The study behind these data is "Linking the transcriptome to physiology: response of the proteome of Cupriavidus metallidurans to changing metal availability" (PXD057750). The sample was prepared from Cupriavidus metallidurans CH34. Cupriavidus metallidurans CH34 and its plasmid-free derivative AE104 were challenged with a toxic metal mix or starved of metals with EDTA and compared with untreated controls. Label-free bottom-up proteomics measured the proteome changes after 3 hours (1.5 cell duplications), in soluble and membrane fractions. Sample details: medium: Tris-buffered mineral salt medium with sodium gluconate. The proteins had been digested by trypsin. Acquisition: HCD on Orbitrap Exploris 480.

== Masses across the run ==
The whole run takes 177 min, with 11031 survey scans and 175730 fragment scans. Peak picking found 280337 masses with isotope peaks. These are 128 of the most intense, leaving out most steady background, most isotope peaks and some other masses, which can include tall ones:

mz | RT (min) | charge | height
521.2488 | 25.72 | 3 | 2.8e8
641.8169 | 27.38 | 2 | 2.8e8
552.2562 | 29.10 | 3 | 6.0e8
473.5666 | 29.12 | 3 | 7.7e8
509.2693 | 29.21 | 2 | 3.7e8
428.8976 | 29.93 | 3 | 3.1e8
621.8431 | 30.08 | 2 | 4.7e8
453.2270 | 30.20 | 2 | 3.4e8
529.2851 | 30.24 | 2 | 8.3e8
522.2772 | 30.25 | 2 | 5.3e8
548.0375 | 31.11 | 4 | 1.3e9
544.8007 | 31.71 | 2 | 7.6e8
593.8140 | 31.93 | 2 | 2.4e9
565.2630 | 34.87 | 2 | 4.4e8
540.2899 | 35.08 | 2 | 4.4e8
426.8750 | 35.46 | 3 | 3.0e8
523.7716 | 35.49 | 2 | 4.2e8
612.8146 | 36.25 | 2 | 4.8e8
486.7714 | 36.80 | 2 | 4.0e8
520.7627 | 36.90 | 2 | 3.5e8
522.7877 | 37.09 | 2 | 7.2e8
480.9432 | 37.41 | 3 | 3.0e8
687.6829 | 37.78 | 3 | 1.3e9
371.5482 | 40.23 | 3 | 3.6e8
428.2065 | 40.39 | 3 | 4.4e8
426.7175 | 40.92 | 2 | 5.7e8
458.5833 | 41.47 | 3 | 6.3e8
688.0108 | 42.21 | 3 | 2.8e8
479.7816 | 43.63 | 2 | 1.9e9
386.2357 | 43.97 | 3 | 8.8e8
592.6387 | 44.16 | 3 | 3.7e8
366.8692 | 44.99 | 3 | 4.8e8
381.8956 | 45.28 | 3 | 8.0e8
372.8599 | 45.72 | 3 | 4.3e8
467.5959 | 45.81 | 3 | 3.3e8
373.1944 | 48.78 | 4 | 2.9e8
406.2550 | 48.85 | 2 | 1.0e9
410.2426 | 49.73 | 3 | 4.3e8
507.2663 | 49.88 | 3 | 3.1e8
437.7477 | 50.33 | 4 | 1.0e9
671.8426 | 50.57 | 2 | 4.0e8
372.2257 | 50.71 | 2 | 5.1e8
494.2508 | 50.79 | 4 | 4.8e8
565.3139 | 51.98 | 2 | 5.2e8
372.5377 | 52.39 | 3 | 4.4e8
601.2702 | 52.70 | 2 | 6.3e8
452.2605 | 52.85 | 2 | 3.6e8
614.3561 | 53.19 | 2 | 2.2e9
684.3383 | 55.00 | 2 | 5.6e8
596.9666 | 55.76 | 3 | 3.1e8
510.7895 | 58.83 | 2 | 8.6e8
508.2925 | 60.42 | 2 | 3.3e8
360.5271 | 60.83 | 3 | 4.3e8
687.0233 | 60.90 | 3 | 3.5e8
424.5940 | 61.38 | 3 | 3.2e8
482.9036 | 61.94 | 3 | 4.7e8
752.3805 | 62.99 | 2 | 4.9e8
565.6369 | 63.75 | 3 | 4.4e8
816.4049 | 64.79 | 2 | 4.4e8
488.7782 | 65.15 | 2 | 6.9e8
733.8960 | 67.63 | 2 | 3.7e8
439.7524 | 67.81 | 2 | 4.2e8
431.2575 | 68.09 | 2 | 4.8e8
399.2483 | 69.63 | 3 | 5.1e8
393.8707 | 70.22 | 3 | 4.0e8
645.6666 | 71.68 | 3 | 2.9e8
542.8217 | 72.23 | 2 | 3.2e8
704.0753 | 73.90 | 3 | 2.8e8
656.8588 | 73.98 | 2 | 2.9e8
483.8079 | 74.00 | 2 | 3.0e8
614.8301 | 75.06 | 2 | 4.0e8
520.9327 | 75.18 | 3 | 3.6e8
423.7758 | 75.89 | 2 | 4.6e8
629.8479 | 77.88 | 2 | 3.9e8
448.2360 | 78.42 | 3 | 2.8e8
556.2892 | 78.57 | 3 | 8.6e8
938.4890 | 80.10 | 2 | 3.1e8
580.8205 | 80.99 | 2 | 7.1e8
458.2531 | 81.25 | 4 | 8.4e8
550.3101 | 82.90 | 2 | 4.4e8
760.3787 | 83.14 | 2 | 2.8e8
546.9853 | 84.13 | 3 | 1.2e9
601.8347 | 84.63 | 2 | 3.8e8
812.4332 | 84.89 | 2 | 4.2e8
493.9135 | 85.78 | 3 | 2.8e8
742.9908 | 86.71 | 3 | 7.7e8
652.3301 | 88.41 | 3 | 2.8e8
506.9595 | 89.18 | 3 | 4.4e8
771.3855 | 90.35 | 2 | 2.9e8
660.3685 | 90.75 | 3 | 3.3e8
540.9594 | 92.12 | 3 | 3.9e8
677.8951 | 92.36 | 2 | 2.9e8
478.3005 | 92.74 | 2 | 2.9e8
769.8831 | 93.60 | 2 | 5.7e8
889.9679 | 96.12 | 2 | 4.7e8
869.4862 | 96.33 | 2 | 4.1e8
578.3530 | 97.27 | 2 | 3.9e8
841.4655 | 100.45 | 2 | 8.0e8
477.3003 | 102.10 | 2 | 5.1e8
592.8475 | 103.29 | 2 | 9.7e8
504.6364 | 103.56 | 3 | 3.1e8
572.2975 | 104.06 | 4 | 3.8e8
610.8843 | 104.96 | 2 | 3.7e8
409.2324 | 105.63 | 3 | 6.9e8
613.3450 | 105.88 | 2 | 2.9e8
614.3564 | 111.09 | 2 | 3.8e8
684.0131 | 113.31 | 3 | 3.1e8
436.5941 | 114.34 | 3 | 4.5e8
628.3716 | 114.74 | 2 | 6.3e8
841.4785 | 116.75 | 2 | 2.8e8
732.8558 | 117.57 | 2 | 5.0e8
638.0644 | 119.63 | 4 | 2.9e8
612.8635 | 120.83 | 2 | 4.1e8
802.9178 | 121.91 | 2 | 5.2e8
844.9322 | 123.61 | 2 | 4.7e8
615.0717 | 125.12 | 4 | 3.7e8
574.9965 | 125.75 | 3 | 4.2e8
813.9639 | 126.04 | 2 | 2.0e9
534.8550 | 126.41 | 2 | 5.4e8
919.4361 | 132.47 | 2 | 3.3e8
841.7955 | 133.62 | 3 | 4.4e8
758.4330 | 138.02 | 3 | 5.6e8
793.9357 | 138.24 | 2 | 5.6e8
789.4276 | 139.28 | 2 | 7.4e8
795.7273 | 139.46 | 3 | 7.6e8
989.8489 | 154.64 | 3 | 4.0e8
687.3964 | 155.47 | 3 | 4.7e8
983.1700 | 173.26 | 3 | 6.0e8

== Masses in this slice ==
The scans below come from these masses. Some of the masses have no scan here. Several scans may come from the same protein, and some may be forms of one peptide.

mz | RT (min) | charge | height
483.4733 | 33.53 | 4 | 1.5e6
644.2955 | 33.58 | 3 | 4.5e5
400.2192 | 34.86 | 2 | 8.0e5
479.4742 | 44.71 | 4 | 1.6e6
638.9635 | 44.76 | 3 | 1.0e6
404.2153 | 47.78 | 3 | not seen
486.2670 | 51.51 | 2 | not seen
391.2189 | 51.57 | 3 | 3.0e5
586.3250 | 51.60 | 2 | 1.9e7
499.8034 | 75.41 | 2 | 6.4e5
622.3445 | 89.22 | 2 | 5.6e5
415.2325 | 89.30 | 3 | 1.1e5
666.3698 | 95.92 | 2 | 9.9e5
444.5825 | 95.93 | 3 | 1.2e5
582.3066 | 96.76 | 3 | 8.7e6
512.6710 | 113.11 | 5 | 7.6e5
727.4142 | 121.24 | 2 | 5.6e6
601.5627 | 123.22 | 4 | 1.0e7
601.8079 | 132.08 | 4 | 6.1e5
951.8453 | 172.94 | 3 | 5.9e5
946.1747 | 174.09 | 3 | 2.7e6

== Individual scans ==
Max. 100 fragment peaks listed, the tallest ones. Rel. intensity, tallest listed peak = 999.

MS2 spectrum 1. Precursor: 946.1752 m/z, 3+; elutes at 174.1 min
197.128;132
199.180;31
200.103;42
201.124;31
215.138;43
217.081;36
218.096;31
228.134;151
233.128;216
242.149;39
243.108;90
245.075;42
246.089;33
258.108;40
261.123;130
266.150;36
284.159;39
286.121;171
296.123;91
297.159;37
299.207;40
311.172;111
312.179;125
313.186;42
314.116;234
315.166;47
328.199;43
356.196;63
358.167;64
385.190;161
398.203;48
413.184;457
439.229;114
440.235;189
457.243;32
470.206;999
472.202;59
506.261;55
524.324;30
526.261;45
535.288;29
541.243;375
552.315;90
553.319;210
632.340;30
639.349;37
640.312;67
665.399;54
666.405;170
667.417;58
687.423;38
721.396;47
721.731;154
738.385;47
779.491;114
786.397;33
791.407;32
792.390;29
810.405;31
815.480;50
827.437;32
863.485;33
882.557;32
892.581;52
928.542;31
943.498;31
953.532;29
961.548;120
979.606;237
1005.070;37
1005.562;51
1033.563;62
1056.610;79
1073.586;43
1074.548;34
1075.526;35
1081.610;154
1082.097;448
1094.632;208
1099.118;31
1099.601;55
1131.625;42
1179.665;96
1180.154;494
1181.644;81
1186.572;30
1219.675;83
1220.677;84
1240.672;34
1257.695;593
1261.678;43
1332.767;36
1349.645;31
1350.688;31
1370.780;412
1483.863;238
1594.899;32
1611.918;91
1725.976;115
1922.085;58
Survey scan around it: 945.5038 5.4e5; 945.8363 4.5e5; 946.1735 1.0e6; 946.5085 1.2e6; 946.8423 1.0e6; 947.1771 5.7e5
Suggested sequence: C[+39.9949]GIVGAVSTSPVNQLIYDSLLLLQHR - likely
Fragment assignments: [(312.179, "y2+ +HR"), (440.235, "y3+ +Q"), (553.319, "y4+ +L"), (666.405, "y5+ +L"), (779.491, "y6+ +L"), (892.581, "y7+ +L"), (979.606, "y8+ +S"), (1094.632, "y9+ +D"), (1257.695, "y10+ +Y"), (1370.780, "y11+ +I"), (1483.863, "y12+ +L"), (1611.918, "y13+ +Q"), (1725.976, "y14+ +N"), (863.485, "y14++"), (1922.085, "y16+ +PV"), (961.548, "y16++"), (1005.070, "y17++ +S"), (1099.118, "y19++ +ST"), (314.116, "b3+ +C[+39.9949]GI"), (413.184, "b4+ +V"), (470.206, "b5+ +G"), (541.243, "b6+ +A"), (640.312, "b7+ +V"), (1240.672, "y10-NH3+"), (1594.899, "y13-NH3+"), (286.121, "a3+"), (385.190, "a4+"), (197.128, "internal PV"), (201.124, "internal SL"), (228.134, "internal VGA"), (242.149, "internal QL"), (243.108, "internal NQ"), (266.150, "internal SPV-H2O"), (284.159, "internal SPV"), (311.172, "internal PVN"), (315.166, "internal GAVS"), (398.203, "internal SPVN"), (439.229, "internal PVNQ"), (552.315, "internal PVNQL"), (665.399, "internal PVNQLI")]

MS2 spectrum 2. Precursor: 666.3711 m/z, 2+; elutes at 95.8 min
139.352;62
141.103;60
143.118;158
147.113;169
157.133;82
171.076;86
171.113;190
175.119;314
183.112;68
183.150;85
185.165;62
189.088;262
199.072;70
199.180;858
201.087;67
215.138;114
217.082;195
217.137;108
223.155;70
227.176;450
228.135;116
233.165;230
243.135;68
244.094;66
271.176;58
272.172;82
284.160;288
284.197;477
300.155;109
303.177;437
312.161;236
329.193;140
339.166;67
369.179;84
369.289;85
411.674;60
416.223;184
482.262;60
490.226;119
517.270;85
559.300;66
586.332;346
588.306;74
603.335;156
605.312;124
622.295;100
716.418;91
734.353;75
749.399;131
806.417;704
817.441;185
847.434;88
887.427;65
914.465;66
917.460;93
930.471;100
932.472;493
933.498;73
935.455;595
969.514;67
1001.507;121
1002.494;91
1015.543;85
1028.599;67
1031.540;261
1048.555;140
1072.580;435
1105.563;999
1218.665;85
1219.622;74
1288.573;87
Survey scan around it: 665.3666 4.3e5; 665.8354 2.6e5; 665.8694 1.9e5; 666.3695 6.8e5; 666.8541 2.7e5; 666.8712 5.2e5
Suggested sequence: ILGLEGYGISPGR - confident
Fragment assignments: [(175.119, "y1+ +R"), (329.193, "y3+ +PG"), (416.223, "y4+ +S"), (586.332, "y6+ +GI"), (749.399, "y7+ +Y"), (806.417, "y8+ +G"), (935.455, "y9+ +E"), (1048.555, "y10+ +L"), (1105.563, "y11+ +G"), (1218.665, "y12+ +L"), (227.176, "b2+ +IL"), (284.197, "b3+ +G"), (312.161, "y3-NH3+"), (917.460, "y9-H2O+"), (199.180, "a2+"), (143.118, "internal LG-CO"), (171.113, "internal LG"), (215.138, "internal LE-CO"), (243.135, "internal LE")]
Probably co-isolated: IDASVIEGFEPR, 2+, precursor 666.84. Ions: y2+ 272.172, b3+ 300.155, y6+ 734.353, y7+ 847.434, b9+ 932.472

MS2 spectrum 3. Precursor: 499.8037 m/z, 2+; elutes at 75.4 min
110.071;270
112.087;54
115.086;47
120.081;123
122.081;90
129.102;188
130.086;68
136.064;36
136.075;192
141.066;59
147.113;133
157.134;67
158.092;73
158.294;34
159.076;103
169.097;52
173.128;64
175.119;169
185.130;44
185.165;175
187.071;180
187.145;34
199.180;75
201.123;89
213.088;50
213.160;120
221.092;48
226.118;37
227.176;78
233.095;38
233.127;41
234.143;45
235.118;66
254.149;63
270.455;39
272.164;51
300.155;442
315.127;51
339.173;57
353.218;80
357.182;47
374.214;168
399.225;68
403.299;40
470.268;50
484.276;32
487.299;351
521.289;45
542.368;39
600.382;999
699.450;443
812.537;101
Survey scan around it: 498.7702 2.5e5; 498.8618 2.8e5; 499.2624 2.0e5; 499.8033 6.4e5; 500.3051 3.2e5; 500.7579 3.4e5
Suggested sequence: ADLVLLQAR - confident
Fragment assignments: [(175.119, "y1+ +R"), (374.214, "y3+ +QA"), (487.299, "y4+ +L"), (600.382, "y5+ +L"), (699.450, "y6+ +V"), (812.537, "y7+ +L"), (187.071, "b2+ +AD"), (300.155, "b3+ +L"), (399.225, "b4+ +V"), (158.092, "y1-NH3+"), (470.268, "y4-NH3+"), (159.076, "a2+"), (272.164, "a3+"), (185.165, "internal LV-CO"), (199.180, "internal LL-CO"), (213.160, "internal LV"), (227.176, "internal LL"), (112.087, "imm(R-NH3)")]

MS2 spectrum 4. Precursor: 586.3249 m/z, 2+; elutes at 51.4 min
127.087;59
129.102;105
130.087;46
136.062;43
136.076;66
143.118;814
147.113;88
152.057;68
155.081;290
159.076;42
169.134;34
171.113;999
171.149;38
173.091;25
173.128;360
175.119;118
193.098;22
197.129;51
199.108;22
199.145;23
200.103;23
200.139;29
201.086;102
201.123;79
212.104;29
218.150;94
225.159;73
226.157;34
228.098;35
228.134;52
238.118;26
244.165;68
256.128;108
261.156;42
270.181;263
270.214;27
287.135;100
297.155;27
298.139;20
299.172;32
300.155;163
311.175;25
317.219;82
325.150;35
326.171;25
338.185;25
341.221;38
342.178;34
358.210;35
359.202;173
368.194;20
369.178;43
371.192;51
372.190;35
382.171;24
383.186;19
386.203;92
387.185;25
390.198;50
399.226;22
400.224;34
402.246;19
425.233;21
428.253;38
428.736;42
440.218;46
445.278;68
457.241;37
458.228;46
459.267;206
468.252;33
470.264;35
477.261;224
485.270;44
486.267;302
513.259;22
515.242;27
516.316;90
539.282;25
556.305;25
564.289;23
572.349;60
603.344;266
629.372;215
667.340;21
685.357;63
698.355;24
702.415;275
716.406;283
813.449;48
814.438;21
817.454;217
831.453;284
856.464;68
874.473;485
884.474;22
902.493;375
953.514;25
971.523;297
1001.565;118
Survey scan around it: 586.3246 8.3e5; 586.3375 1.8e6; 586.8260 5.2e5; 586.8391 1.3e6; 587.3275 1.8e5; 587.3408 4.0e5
Suggested sequence: SLPGTSGIGQVR - confident
Fragment assignments: [(175.119, "y1+ +R"), (402.246, "y3+ +QV"), (459.267, "y4+ +G"), (572.349, "y5+ +I"), (629.372, "y6+ +G"), (716.406, "y7+ +S"), (817.454, "y8+ +T"), (874.473, "y9+ +G"), (971.523, "y10+ +P"), (486.267, "y10++"), (201.123, "b2+ +SL"), (400.224, "y8-H2O++"), (856.464, "y9-H2O+"), (428.736, "y9-H2O++"), (953.514, "y10-H2O+"), (477.261, "y10-H2O++"), (173.128, "a2+"), (270.181, "a3+"), (228.134, "internal GIG"), (238.118, "internal PGT-H2O"), (256.128, "internal PGT"), (299.172, "internal IGQ")]

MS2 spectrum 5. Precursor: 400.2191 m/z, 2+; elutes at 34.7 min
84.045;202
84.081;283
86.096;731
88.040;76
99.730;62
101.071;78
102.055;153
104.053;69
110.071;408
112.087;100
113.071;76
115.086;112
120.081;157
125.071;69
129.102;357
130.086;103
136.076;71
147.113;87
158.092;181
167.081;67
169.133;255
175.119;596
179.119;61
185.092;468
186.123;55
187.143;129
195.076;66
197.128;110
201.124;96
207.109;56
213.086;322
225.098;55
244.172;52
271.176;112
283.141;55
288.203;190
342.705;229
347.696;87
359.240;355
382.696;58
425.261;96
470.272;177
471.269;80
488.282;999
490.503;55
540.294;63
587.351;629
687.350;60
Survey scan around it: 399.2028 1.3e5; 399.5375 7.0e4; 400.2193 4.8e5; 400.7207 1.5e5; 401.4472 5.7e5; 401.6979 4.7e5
Suggested sequence: DPVEALR - confident
Fragment assignments: [(175.119, "y1+ +R"), (288.203, "y2+ +L"), (359.240, "y3+ +A"), (488.282, "y4+ +E"), (587.351, "y5+ +V"), (342.705, "y6++ +P"), (213.086, "b2+ +DP"), (158.092, "y1-NH3+"), (271.176, "y2-NH3+"), (470.272, "y4-H2O+"), (195.076, "b2-H2O+"), (88.040, "a1+"), (185.092, "a2+"), (169.133, "internal PV-CO"), (197.128, "internal PV"), (84.045, "imm(E-H2O)"), (86.096, "imm(L/I)"), (102.055, "imm(E)"), (112.087, "imm(R-NH3)")]

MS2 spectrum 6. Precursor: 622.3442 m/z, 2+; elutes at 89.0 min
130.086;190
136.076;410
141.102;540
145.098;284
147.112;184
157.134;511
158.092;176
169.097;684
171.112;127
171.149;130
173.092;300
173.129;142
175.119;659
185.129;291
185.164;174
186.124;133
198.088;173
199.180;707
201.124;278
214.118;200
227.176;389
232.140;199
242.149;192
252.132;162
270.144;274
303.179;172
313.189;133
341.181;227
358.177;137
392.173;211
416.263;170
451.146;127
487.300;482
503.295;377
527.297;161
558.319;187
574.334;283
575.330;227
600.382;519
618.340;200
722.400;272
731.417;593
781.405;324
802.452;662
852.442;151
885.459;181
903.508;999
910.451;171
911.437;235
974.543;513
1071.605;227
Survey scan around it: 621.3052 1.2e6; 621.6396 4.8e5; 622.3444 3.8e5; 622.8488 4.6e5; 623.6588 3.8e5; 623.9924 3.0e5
Suggested sequence: TAPATAMLALAGR - confident
Fragment assignments: [(175.119, "y1+ +R"), (232.140, "y2+ +G"), (303.179, "y3+ +A"), (416.263, "y4+ +L"), (487.300, "y5+ +A"), (600.382, "y6+ +L"), (731.417, "y7+ +M"), (802.452, "y8+ +A"), (903.508, "y9+ +T"), (974.543, "y10+ +A"), (1071.605, "y11+ +P"), (173.092, "b2+ +TA"), (270.144, "b3+ +P"), (341.181, "b4+ +A"), (158.092, "y1-NH3+"), (527.297, "y11-H2O++"), (252.132, "b3-H2O+"), (145.098, "a2+"), (242.149, "a3+"), (313.189, "a4+"), (141.102, "internal AP-CO"), (157.134, "internal LA-CO"), (169.097, "internal AP"), (185.129, "internal LA")]

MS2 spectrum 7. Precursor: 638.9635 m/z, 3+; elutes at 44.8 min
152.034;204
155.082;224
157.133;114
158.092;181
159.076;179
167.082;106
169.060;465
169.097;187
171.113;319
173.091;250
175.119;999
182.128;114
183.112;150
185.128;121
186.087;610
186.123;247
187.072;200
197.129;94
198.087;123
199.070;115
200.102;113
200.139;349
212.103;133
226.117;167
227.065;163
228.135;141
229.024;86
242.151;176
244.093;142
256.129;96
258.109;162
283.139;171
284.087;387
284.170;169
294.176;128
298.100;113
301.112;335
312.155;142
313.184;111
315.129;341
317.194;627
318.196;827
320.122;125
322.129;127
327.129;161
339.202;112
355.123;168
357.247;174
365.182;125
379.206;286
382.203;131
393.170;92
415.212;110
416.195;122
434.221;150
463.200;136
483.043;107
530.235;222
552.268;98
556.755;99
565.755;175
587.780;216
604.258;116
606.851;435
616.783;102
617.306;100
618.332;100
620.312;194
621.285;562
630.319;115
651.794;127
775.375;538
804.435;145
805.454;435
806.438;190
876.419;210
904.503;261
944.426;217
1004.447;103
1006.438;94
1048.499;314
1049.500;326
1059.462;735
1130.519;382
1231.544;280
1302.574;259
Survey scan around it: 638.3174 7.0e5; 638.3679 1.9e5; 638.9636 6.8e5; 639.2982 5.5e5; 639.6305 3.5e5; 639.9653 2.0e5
Suggested sequence: GQDAAGIATAN[+0.9840]GSTFHMHK - confident
Fragment assignments: [(284.170, "y2+ +HK"), (415.212, "y3+ +M"), (552.268, "y4+ +H"), (944.426, "y8+"), (1059.462, "y9+ +N[+0.9840]"), (530.235, "y9++"), (565.755, "y10++ +A"), (1231.544, "y11+ +T"), (1302.574, "y12+ +A"), (651.794, "y12++"), (186.087, "b2+ +GQ"), (301.112, "b3+ +D"), (556.755, "y10-H2O++"), (169.060, "b2-NH3+"), (284.087, "b3-NH3+"), (355.123, "b4-NH3+"), (158.092, "a2+"), (200.102, "internal AAG"), (244.093, "internal AN[+0.9840]G"), (258.109, "internal DAA"), (313.184, "internal AAGI"), (315.129, "internal QDA")]

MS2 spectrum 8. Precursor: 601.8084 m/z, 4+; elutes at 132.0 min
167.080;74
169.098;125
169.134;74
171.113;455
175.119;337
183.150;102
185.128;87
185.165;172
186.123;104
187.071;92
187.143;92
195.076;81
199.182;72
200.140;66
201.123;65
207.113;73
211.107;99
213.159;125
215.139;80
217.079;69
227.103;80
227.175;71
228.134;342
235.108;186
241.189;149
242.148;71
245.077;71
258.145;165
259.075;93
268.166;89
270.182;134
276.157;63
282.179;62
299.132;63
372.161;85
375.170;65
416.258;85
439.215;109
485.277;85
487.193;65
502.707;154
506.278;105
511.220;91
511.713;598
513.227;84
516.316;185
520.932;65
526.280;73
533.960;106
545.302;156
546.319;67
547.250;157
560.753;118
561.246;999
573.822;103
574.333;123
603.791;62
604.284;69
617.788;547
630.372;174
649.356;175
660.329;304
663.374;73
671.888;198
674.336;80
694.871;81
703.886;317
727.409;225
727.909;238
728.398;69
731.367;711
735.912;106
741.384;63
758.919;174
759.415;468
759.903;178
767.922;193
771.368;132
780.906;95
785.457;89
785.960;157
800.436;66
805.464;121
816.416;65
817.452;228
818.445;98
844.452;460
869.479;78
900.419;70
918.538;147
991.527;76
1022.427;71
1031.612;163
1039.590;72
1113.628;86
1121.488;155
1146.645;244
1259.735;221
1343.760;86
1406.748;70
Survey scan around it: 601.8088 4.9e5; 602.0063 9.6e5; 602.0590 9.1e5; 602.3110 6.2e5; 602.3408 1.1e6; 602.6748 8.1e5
Suggested sequence: HIN[+0.9840]THSDSEVLLNVLADELQR - probable
Fragment assignments: [(175.119, "y1+ +R"), (416.258, "y3+ +LQ"), (545.302, "y4+ +E"), (660.329, "y5+ +D"), (731.367, "y6+ +A"), (844.452, "y7+ +L"), (604.284, "b5+"), (1022.427, "b9+"), (511.713, "b9++"), (1121.488, "b10+ +V"), (561.246, "b10++"), (617.788, "b11++ +L"), (674.336, "b12++ +L"), (520.932, "b14+++ +NV"), (502.707, "b9-H2O++")]

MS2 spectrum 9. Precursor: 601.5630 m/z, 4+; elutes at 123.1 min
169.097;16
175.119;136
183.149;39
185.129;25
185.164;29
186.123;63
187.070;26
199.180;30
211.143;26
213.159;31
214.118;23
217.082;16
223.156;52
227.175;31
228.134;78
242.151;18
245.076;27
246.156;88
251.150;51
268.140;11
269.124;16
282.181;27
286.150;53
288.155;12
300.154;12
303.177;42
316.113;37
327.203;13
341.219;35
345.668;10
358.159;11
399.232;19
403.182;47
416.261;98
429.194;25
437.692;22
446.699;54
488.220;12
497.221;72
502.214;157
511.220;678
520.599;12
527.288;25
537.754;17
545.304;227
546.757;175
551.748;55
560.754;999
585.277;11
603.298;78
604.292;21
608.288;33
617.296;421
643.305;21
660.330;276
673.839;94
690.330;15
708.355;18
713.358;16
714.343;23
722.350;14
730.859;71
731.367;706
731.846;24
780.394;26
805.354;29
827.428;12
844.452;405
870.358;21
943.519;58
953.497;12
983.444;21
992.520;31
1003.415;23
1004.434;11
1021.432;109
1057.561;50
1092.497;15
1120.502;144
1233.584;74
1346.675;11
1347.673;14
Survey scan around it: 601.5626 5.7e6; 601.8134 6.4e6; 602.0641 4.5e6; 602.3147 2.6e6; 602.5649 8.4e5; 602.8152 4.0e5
Against scan 8, the neutral mass is about 0.98 Da lighter. Shared peaks include that scan's y1+, y3+, y4+, y5+, y6+ and y7+. Moved by the same mass, divided by the ion's charge: scan 8's b5+ to 603.298, b9+ to 1021.432, b9++ to 511.220, b10+ to 1120.502, b10++ to 560.754.
Suggested sequence: HINTHSDSEVLLNVLADELQR - confident
Fragment assignments: [(175.119, "y1+ +R"), (303.177, "y2+ +Q"), (416.261, "y3+ +L"), (545.304, "y4+ +E"), (660.330, "y5+ +D"), (731.367, "y6+ +A"), (844.452, "y7+ +L"), (943.519, "y8+ +V"), (1057.561, "y9+ +N"), (251.150, "b2+ +HI"), (603.298, "b5+ +NTH"), (690.330, "b6+ +S"), (345.668, "b6++"), (805.354, "b7+ +D"), (403.182, "b7++"), (269.124, "b7+++"), (446.699, "b8++ +S"), (1021.432, "b9+ +E"), (511.220, "b9++"), (1120.502, "b10+ +V"), (560.754, "b10++"), (1233.584, "b11+ +L"), (617.296, "b11++"), (1346.675, "b12+ +L"), (673.839, "b12++"), (730.859, "b13++ +N"), (780.394, "b14++ +V"), (520.599, "b14+++"), (286.150, "y2-NH3+"), (399.232, "y3-NH3+"), (527.288, "y4-H2O+"), (643.305, "y5-NH3+"), (713.358, "y6-H2O+"), (714.343, "y6-NH3+"), (827.428, "y7-NH3+"), (437.692, "b8-H2O++"), (1003.415, "b9-H2O+"), (502.214, "b9-H2O++"), (551.748, "b10-H2O++"), (608.288, "b11-H2O++"), (722.350, "b13-NH3++"), (223.156, "a2+"), (185.129, "internal LA"), (185.164, "internal VL-CO"), (186.123, "internal NV-CO"), (187.070, "internal AD"), (199.180, "internal LL-CO"), (213.159, "internal VL"), (214.118, "internal NV"), (217.082, "internal SE"), (227.175, "internal LL"), (228.134, "internal IN"), (242.151, "internal LQ"), (245.076, "internal DE"), (300.154, "internal LAD"), (316.113, "internal ADE"), (327.203, "internal LNV"), (341.219, "internal LLN"), (358.159, "internal DEL"), (429.194, "internal LADE"), (1347.673, "b12+ iso1")]

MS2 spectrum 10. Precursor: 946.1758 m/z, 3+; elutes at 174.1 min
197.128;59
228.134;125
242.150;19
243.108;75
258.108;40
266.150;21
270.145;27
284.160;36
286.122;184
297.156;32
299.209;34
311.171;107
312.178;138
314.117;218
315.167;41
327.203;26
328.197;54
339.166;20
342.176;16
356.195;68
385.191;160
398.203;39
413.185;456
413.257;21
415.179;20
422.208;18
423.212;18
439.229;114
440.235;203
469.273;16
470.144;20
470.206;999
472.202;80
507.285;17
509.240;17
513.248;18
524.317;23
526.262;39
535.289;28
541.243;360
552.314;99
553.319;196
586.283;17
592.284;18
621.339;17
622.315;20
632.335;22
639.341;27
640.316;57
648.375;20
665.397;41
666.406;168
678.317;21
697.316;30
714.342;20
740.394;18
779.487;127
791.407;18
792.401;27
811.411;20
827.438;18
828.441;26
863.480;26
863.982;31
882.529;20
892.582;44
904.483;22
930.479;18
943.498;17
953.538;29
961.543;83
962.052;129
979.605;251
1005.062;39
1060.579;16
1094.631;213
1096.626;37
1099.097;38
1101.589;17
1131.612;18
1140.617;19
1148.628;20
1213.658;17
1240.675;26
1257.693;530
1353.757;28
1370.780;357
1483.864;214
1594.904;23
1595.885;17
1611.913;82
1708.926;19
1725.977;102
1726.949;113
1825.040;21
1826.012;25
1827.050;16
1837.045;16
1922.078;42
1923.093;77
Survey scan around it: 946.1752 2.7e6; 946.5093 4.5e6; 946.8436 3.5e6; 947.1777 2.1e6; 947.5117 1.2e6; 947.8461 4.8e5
Suggested sequence: C[+39.9949]GIVGAVSTSPVNQLIYDSLLLLQHR - likely
Fragment assignments: [(312.178, "y2+ +HR"), (440.235, "y3+ +Q"), (553.319, "y4+ +L"), (666.406, "y5+ +L"), (779.487, "y6+ +L"), (892.582, "y7+ +L"), (979.605, "y8+ +S"), (1094.631, "y9+ +D"), (1257.693, "y10+ +Y"), (1370.780, "y11+ +I"), (1483.864, "y12+ +L"), (1611.913, "y13+ +Q"), (1725.977, "y14+ +N"), (863.480, "y14++"), (1825.040, "y15+ +V"), (1922.078, "y16+ +P"), (961.543, "y16++"), (1005.062, "y17++ +S"), (1099.097, "y19++ +ST"), (1148.628, "y20++ +V"), (314.117, "b3+ +C[+39.9949]GI"), (413.185, "b4+ +V"), (470.206, "b5+ +G"), (541.243, "b6+ +A"), (640.316, "b7+ +V"), (423.212, "y3-NH3+"), (1240.675, "y10-NH3+"), (1353.757, "y11-NH3+"), (1594.904, "y13-NH3+"), (1708.926, "y14-NH3+"), (286.122, "a3+"), (385.191, "a4+"), (513.248, "a6+"), (197.128, "internal PV"), (228.134, "internal VGA"), (242.150, "internal QL"), (243.108, "internal NQ"), (266.150, "internal SPV-H2O"), (284.160, "internal SPV"), (311.171, "internal PVN"), (315.167, "internal GAVS"), (327.203, "internal GIVG"), (342.176, "internal VNQ"), (356.195, "internal NQL"), (398.203, "internal SPVN"), (439.229, "internal PVNQ"), (552.314, "internal PVNQL"), (665.397, "internal PVNQLI"), (863.982, "y14++ iso1"), (962.052, "y16++ iso1"), (1923.093, "y16+ iso1")]

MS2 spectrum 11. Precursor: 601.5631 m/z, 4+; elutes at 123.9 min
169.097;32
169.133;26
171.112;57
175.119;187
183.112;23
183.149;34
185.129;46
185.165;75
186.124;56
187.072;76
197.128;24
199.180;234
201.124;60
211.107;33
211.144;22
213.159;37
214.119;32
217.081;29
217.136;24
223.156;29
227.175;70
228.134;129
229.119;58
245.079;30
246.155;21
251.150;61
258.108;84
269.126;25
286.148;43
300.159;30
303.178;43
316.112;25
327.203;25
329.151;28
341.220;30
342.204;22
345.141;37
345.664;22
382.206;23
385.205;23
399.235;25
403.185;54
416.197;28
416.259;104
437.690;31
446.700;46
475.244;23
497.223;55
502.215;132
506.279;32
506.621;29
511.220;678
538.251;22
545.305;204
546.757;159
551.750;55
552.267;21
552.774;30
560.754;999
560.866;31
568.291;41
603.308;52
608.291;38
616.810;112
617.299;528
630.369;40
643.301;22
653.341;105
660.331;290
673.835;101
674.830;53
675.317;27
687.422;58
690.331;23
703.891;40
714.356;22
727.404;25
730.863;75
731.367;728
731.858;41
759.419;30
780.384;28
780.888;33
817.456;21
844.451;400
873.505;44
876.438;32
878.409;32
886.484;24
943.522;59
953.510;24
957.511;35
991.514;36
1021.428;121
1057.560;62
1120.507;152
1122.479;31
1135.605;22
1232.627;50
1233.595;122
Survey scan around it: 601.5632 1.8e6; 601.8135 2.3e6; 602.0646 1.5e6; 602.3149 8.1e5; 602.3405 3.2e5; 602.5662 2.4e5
Same precursor as scan 9. Recurring here: that scan's y2+, y3+, y4+, y5+, y6+, y7+, y8+ and y9+.
Suggested sequence: HINTHSDSEVLLNVLADELQR - confident
Fragment assignments: [(175.119, "y1+ +R"), (303.178, "y2+ +Q"), (416.259, "y3+ +L"), (545.305, "y4+ +E"), (660.331, "y5+ +D"), (731.367, "y6+ +A"), (844.451, "y7+ +L"), (943.522, "y8+ +V"), (1057.560, "y9+ +N"), (251.150, "b2+ +HI"), (603.308, "b5+ +NTH"), (690.331, "b6+ +S"), (345.664, "b6++"), (403.185, "b7++ +D"), (269.126, "b7+++"), (446.700, "b8++ +S"), (1021.428, "b9+ +E"), (511.220, "b9++"), (1120.507, "b10+ +V"), (560.754, "b10++"), (1233.595, "b11+ +L"), (617.299, "b11++"), (673.835, "b12++ +L"), (730.863, "b13++ +N"), (780.384, "b14++ +V"), (286.148, "y2-NH3+"), (399.235, "y3-NH3+"), (643.301, "y5-NH3+"), (437.690, "b8-H2O++"), (502.215, "b9-H2O++"), (551.750, "b10-H2O++"), (608.291, "b11-H2O++"), (223.156, "a2+"), (185.129, "internal LA"), (185.165, "internal VL-CO"), (186.124, "internal NV-CO"), (187.072, "internal AD"), (199.180, "internal LL-CO"), (201.124, "internal EV-CO"), (211.107, "internal EV-H2O"), (213.159, "internal VL"), (214.119, "internal NV"), (217.081, "internal SE"), (227.175, "internal LL"), (228.134, "internal IN"), (229.119, "internal EV"), (245.079, "internal DE"), (316.112, "internal ADE"), (327.203, "internal LNV"), (341.220, "internal LLN"), (342.204, "internal EVL"), (780.888, "b14++ iso1")]

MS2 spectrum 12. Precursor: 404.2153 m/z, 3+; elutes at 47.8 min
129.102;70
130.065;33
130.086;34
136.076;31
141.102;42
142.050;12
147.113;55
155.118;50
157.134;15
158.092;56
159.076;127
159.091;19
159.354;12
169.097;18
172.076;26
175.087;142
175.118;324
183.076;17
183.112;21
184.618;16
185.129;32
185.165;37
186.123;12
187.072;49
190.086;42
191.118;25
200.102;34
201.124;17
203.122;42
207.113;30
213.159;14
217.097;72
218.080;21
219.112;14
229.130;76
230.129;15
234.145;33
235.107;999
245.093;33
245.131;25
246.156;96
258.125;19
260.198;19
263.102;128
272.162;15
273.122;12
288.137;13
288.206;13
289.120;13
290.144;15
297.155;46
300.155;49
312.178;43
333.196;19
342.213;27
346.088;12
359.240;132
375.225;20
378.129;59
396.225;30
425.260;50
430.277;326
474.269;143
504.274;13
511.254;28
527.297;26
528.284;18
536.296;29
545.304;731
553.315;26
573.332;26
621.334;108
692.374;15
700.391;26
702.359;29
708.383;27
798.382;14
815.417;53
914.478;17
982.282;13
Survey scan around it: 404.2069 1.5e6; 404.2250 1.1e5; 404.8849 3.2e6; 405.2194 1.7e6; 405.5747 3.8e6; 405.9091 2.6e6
Suggested sequence: PAQVDFQLHR - confident
Fragment assignments: [(175.118, "y1+ +R"), (312.178, "y2+ +H"), (425.260, "y3+ +L"), (553.315, "y4+ +Q"), (700.391, "y5+ +F"), (815.417, "y6+ +D"), (914.478, "y7+ +V"), (169.097, "b2+ +PA"), (297.155, "b3+ +Q"), (396.225, "b4+ +V"), (511.254, "b5+ +D"), (158.092, "y1-NH3+"), (536.296, "y4-NH3+"), (798.382, "y6-NH3+"), (141.102, "a2+")]

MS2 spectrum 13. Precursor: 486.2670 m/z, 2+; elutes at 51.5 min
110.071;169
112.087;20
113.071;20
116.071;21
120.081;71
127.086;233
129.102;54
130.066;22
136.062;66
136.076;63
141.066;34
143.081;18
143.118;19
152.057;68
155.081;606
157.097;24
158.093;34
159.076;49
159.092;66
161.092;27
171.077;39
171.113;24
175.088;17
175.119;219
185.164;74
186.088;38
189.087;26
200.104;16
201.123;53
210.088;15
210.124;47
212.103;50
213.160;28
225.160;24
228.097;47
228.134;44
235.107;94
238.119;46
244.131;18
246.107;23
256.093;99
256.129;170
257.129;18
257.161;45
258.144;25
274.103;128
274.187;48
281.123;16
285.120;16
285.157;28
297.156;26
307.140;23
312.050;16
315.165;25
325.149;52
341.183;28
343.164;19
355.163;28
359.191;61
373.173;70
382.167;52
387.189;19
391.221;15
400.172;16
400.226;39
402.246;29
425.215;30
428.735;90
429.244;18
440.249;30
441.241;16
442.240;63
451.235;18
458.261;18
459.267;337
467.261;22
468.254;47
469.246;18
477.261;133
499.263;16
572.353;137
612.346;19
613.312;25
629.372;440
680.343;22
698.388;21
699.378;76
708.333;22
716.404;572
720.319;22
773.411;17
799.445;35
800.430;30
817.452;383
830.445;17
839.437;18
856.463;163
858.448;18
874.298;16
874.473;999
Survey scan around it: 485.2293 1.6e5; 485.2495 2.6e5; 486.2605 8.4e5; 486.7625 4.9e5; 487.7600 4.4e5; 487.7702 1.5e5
Relative to scan 4, this peptide measures about 200.12 Da lighter. The peaks in common include that scan's y1+, y3+, y4+, y5+, y6+, y7+, y8+ and y9+.
Suggested sequence: PGTSGIGQVR - confident
Fragment assignments: [(175.119, "y1+ +R"), (274.187, "y2+ +V"), (402.246, "y3+ +Q"), (459.267, "y4+ +G"), (572.353, "y5+ +I"), (629.372, "y6+ +G"), (716.404, "y7+ +S"), (817.452, "y8+ +T"), (874.473, "y9+ +G"), (155.081, "b2+ +PG"), (256.129, "b3+ +T"), (343.164, "b4+ +S"), (158.093, "y1-NH3+"), (257.161, "y2-NH3+"), (442.240, "y4-NH3+"), (612.346, "y6-NH3+"), (698.388, "y7-H2O+"), (699.378, "y7-NH3+"), (799.445, "y8-H2O+"), (800.430, "y8-NH3+"), (400.226, "y8-H2O++"), (856.463, "y9-H2O+"), (428.735, "y9-H2O++"), (238.119, "b3-H2O+"), (325.149, "b4-H2O+"), (127.086, "a2+"), (228.134, "a3+"), (315.165, "a4+"), (477.261, "p-H2O++"), (141.066, "internal GT-H2O"), (143.118, "internal GI-CO"), (159.076, "internal GT"), (161.092, "internal TS-CO"), (171.077, "internal TS-H2O"), (171.113, "internal GI"), (186.088, "internal GQ"), (189.087, "internal TS"), (228.097, "internal GTS-H2O"), (246.107, "internal GTS"), (258.144, "internal SGI"), (285.157, "internal GQV"), (359.191, "internal TSGI"), (112.087, "imm(R-NH3)")]

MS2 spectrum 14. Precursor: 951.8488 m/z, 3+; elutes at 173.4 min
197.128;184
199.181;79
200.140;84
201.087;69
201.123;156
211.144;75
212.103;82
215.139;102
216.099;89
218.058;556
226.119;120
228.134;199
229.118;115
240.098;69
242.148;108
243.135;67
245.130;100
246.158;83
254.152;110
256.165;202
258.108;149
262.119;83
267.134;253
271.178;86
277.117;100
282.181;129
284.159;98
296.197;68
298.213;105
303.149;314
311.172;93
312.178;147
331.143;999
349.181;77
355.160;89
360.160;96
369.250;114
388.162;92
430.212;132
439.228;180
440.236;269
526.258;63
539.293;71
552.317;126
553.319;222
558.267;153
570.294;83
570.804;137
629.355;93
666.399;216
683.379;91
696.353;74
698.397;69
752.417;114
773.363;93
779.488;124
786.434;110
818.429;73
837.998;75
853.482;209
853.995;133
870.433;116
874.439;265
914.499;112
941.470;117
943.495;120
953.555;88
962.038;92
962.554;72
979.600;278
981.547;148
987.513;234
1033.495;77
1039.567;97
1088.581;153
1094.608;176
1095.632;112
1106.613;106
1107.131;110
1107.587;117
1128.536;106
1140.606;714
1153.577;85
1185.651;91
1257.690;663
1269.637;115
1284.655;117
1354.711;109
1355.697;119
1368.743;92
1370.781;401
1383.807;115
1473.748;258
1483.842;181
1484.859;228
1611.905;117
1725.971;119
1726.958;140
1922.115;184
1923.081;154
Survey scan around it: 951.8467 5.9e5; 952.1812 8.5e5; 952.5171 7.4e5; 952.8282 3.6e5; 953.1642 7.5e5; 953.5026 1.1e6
Suggested sequence: C[+57.0215]GIVGAVSTSPVNQLIYDSLLLLQHR - confident
Fragment assignments: [(312.178, "y2+ +HR"), (440.236, "y3+ +Q"), (553.319, "y4+ +L"), (666.399, "y5+ +L"), (779.488, "y6+ +L"), (979.600, "y8+ +SL"), (1257.690, "y10+ +YD"), (629.355, "y10++"), (1370.781, "y11+ +I"), (1483.842, "y12+ +L"), (1611.905, "y13+ +Q"), (1725.971, "y14+ +N"), (1922.115, "y16+ +PV"), (218.058, "b2+ +C[+57.0215]G"), (331.143, "b3+ +I"), (430.212, "b4+ +V"), (558.267, "b6+ +GA"), (303.149, "a3+"), (228.134, "internal VGA"), (284.159, "internal SPV"), (311.172, "internal PVN"), (439.228, "internal PVNQ"), (552.317, "internal PVNQL")]

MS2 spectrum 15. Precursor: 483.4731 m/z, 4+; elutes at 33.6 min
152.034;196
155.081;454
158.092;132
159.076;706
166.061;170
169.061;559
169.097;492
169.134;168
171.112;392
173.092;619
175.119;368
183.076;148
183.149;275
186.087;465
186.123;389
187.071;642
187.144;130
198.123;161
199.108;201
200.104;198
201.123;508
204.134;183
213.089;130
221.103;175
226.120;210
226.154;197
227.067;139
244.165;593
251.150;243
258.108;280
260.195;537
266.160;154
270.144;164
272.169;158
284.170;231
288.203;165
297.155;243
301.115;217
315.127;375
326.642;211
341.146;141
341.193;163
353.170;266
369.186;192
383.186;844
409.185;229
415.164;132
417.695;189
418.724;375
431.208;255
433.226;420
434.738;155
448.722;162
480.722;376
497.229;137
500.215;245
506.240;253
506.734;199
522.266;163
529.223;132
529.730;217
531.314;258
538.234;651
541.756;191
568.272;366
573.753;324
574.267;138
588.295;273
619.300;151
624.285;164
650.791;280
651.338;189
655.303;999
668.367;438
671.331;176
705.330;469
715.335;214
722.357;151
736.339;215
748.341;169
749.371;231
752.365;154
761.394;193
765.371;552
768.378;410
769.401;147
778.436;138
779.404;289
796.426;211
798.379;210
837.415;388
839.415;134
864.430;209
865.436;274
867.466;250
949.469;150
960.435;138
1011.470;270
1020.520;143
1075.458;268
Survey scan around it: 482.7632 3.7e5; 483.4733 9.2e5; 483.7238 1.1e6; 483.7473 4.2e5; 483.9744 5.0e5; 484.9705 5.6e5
Relative to scan 7, this peptide measures about 15.99 Da heavier. Shared peaks include that scan's b2+, b3+ and y2+. Shifted by that mass, divided by the ion's charge: scan 7's y3+ to 431.208, y4+ to 568.272, y8+ to 960.435, y9+ to 1075.458, y9++ to 538.234.
Suggested sequence: GQDAAGIATAN[+0.9840]GSTFHM[+15.9949]HK - confident
Fragment assignments: [(284.170, "y2+ +HK"), (431.208, "y3+ +M[+15.9949]"), (568.272, "y4+ +H"), (715.335, "y5+ +F"), (960.435, "y8+ +GST"), (480.722, "y8++"), (1075.458, "y9+ +N[+0.9840]"), (538.234, "y9++"), (573.753, "y10++ +A"), (624.285, "y11++ +T"), (186.087, "b2+ +GQ"), (301.115, "b3+ +D"), (500.215, "b6+ +AAG"), (266.160, "y2-H2O+"), (651.338, "y5-CH4SO+"), (798.379, "y6-H2O+"), (839.415, "y7-CH4SO+"), (448.722, "y8-CH4SO++"), (1011.470, "y9-CH4SO+"), (506.240, "y9-CH4SO++"), (529.223, "y9-H2O++"), (529.730, "y9-NH3++"), (541.756, "y10-CH4SO++"), (650.791, "y12-H2O++"), (736.339, "y14-NH3++"), (169.061, "b2-NH3+"), (158.092, "a2+"), (200.104, "internal AAG"), (258.108, "internal DAA")]

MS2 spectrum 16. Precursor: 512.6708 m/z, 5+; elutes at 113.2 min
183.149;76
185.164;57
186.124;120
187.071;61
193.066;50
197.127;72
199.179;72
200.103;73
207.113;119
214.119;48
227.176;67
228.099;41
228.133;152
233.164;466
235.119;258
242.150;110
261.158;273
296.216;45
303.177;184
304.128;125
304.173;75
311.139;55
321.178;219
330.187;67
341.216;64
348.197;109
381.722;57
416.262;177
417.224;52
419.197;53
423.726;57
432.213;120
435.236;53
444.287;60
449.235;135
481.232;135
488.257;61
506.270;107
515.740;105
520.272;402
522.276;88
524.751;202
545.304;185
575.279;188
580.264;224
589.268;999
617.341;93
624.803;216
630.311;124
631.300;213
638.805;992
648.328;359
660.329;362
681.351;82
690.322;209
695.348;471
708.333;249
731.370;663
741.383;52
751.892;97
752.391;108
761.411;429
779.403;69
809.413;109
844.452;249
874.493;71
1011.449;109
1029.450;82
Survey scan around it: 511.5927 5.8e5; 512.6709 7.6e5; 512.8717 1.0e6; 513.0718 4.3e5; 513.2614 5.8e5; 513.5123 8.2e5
Compared with scan 11, this peptide measures about 156.09 Da heavier. Shared peaks include that scan's y2+, y3+, y4+, y5+, y6+ and y7+. Shifted by that mass, divided by the ion's charge: scan 11's b7++ to 481.232 (b8++ here), b8++ to 524.751 (b9++ here), b9++ to 589.268 (b10++ here), b10++ to 638.805 (b11++ here), b11++ to 695.348 (b12++ here).
Suggested sequence: RHINTHSDSEVLLNVLADELQR - confident
Fragment assignments: [(303.177, "y2+ +QR"), (416.262, "y3+ +L"), (545.304, "y4+ +E"), (660.329, "y5+ +D"), (731.370, "y6+ +A"), (844.452, "y7+ +L"), (423.726, "b7++"), (481.232, "b8++ +D"), (524.751, "b9++ +S"), (589.268, "b10++ +E"), (638.805, "b11++ +V"), (695.348, "b12++ +L"), (751.892, "b13++ +L"), (520.272, "y9-H2O++"), (741.383, "b6-H2O+"), (515.740, "b9-H2O++"), (580.264, "b10-H2O++"), (186.124, "internal NV-CO"), (187.071, "internal AD"), (199.179, "internal LL-CO"), (214.119, "internal NV"), (227.176, "internal LL"), (228.133, "internal IN"), (242.150, "internal LQ"), (341.216, "internal LLN"), (752.391, "b13++ iso1")]
Probably co-isolated: HPLSASDFSSFLLQAQSSK, 4+, precursor 513.26. Ions: b2+ 235.119, y3+ 321.178, b4+ 435.236, y4+ 449.235, b5+ 506.270, y6+ 648.328, b7+ 708.333, y7+ 761.411

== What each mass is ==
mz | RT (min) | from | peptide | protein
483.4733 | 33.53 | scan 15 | GQDAAGIATAN[+0.9840]GSTFHM[+15.9949]HK | purF
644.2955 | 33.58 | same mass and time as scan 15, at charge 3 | GQDAAGIATAN[+0.9840]GSTFHM[+15.9949]HK | purF
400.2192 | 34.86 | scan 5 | DPVEALR | codA
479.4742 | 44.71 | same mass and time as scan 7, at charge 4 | GQDAAGIATAN[+0.9840]GSTFHMHK | purF
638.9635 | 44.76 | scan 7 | GQDAAGIATAN[+0.9840]GSTFHMHK | purF
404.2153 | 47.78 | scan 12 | PAQVDFQLHR | codA
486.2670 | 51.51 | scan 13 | PGTSGIGQVR | purF
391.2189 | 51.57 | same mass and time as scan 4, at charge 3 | SLPGTSGIGQVR | purF
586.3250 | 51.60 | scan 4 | SLPGTSGIGQVR | purF
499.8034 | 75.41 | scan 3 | ADLVLLQAR | codA
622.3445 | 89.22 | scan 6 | TAPATAMLALAGR | codA
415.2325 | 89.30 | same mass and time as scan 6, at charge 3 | TAPATAMLALAGR | codA
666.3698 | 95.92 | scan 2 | ILGLEGYGISPGR | codA
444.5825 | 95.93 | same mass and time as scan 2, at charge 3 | ILGLEGYGISPGR | codA
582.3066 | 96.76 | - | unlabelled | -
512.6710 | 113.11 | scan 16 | RHINTHSDSEVLLNVLADELQR | purF
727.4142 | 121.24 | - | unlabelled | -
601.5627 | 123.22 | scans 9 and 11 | HINTHSDSEVLLNVLADELQR | purF
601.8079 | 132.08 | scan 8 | HIN[+0.9840]THSDSEVLLNVLADELQR | purF
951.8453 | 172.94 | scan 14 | C[+57.0215]GIVGAVSTSPVNQLIYDSLLLLQHR | purF
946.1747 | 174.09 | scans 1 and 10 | C[+39.9949]GIVGAVSTSPVNQLIYDSLLLLQHR (uncertain) | purF, if the peptide is right

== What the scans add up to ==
- Scans 2, 3, 5, 6 and 12: 5 peptides of Cytosine deaminase (codA, Q1LEJ6). These scans cover residues 356-368, 370-385 and 403-425 of its 426 residues.
- Scans 4, 7, 8, 9, 11, 13, 14, 15 and 16: 6 peptides of Amidophosphoribosyltransferase (purF, Q1LKI9). These scans cover residues 2-46, 62-73 and 121-142 of its 510 residues. Scans 1 and 10 may belong here too.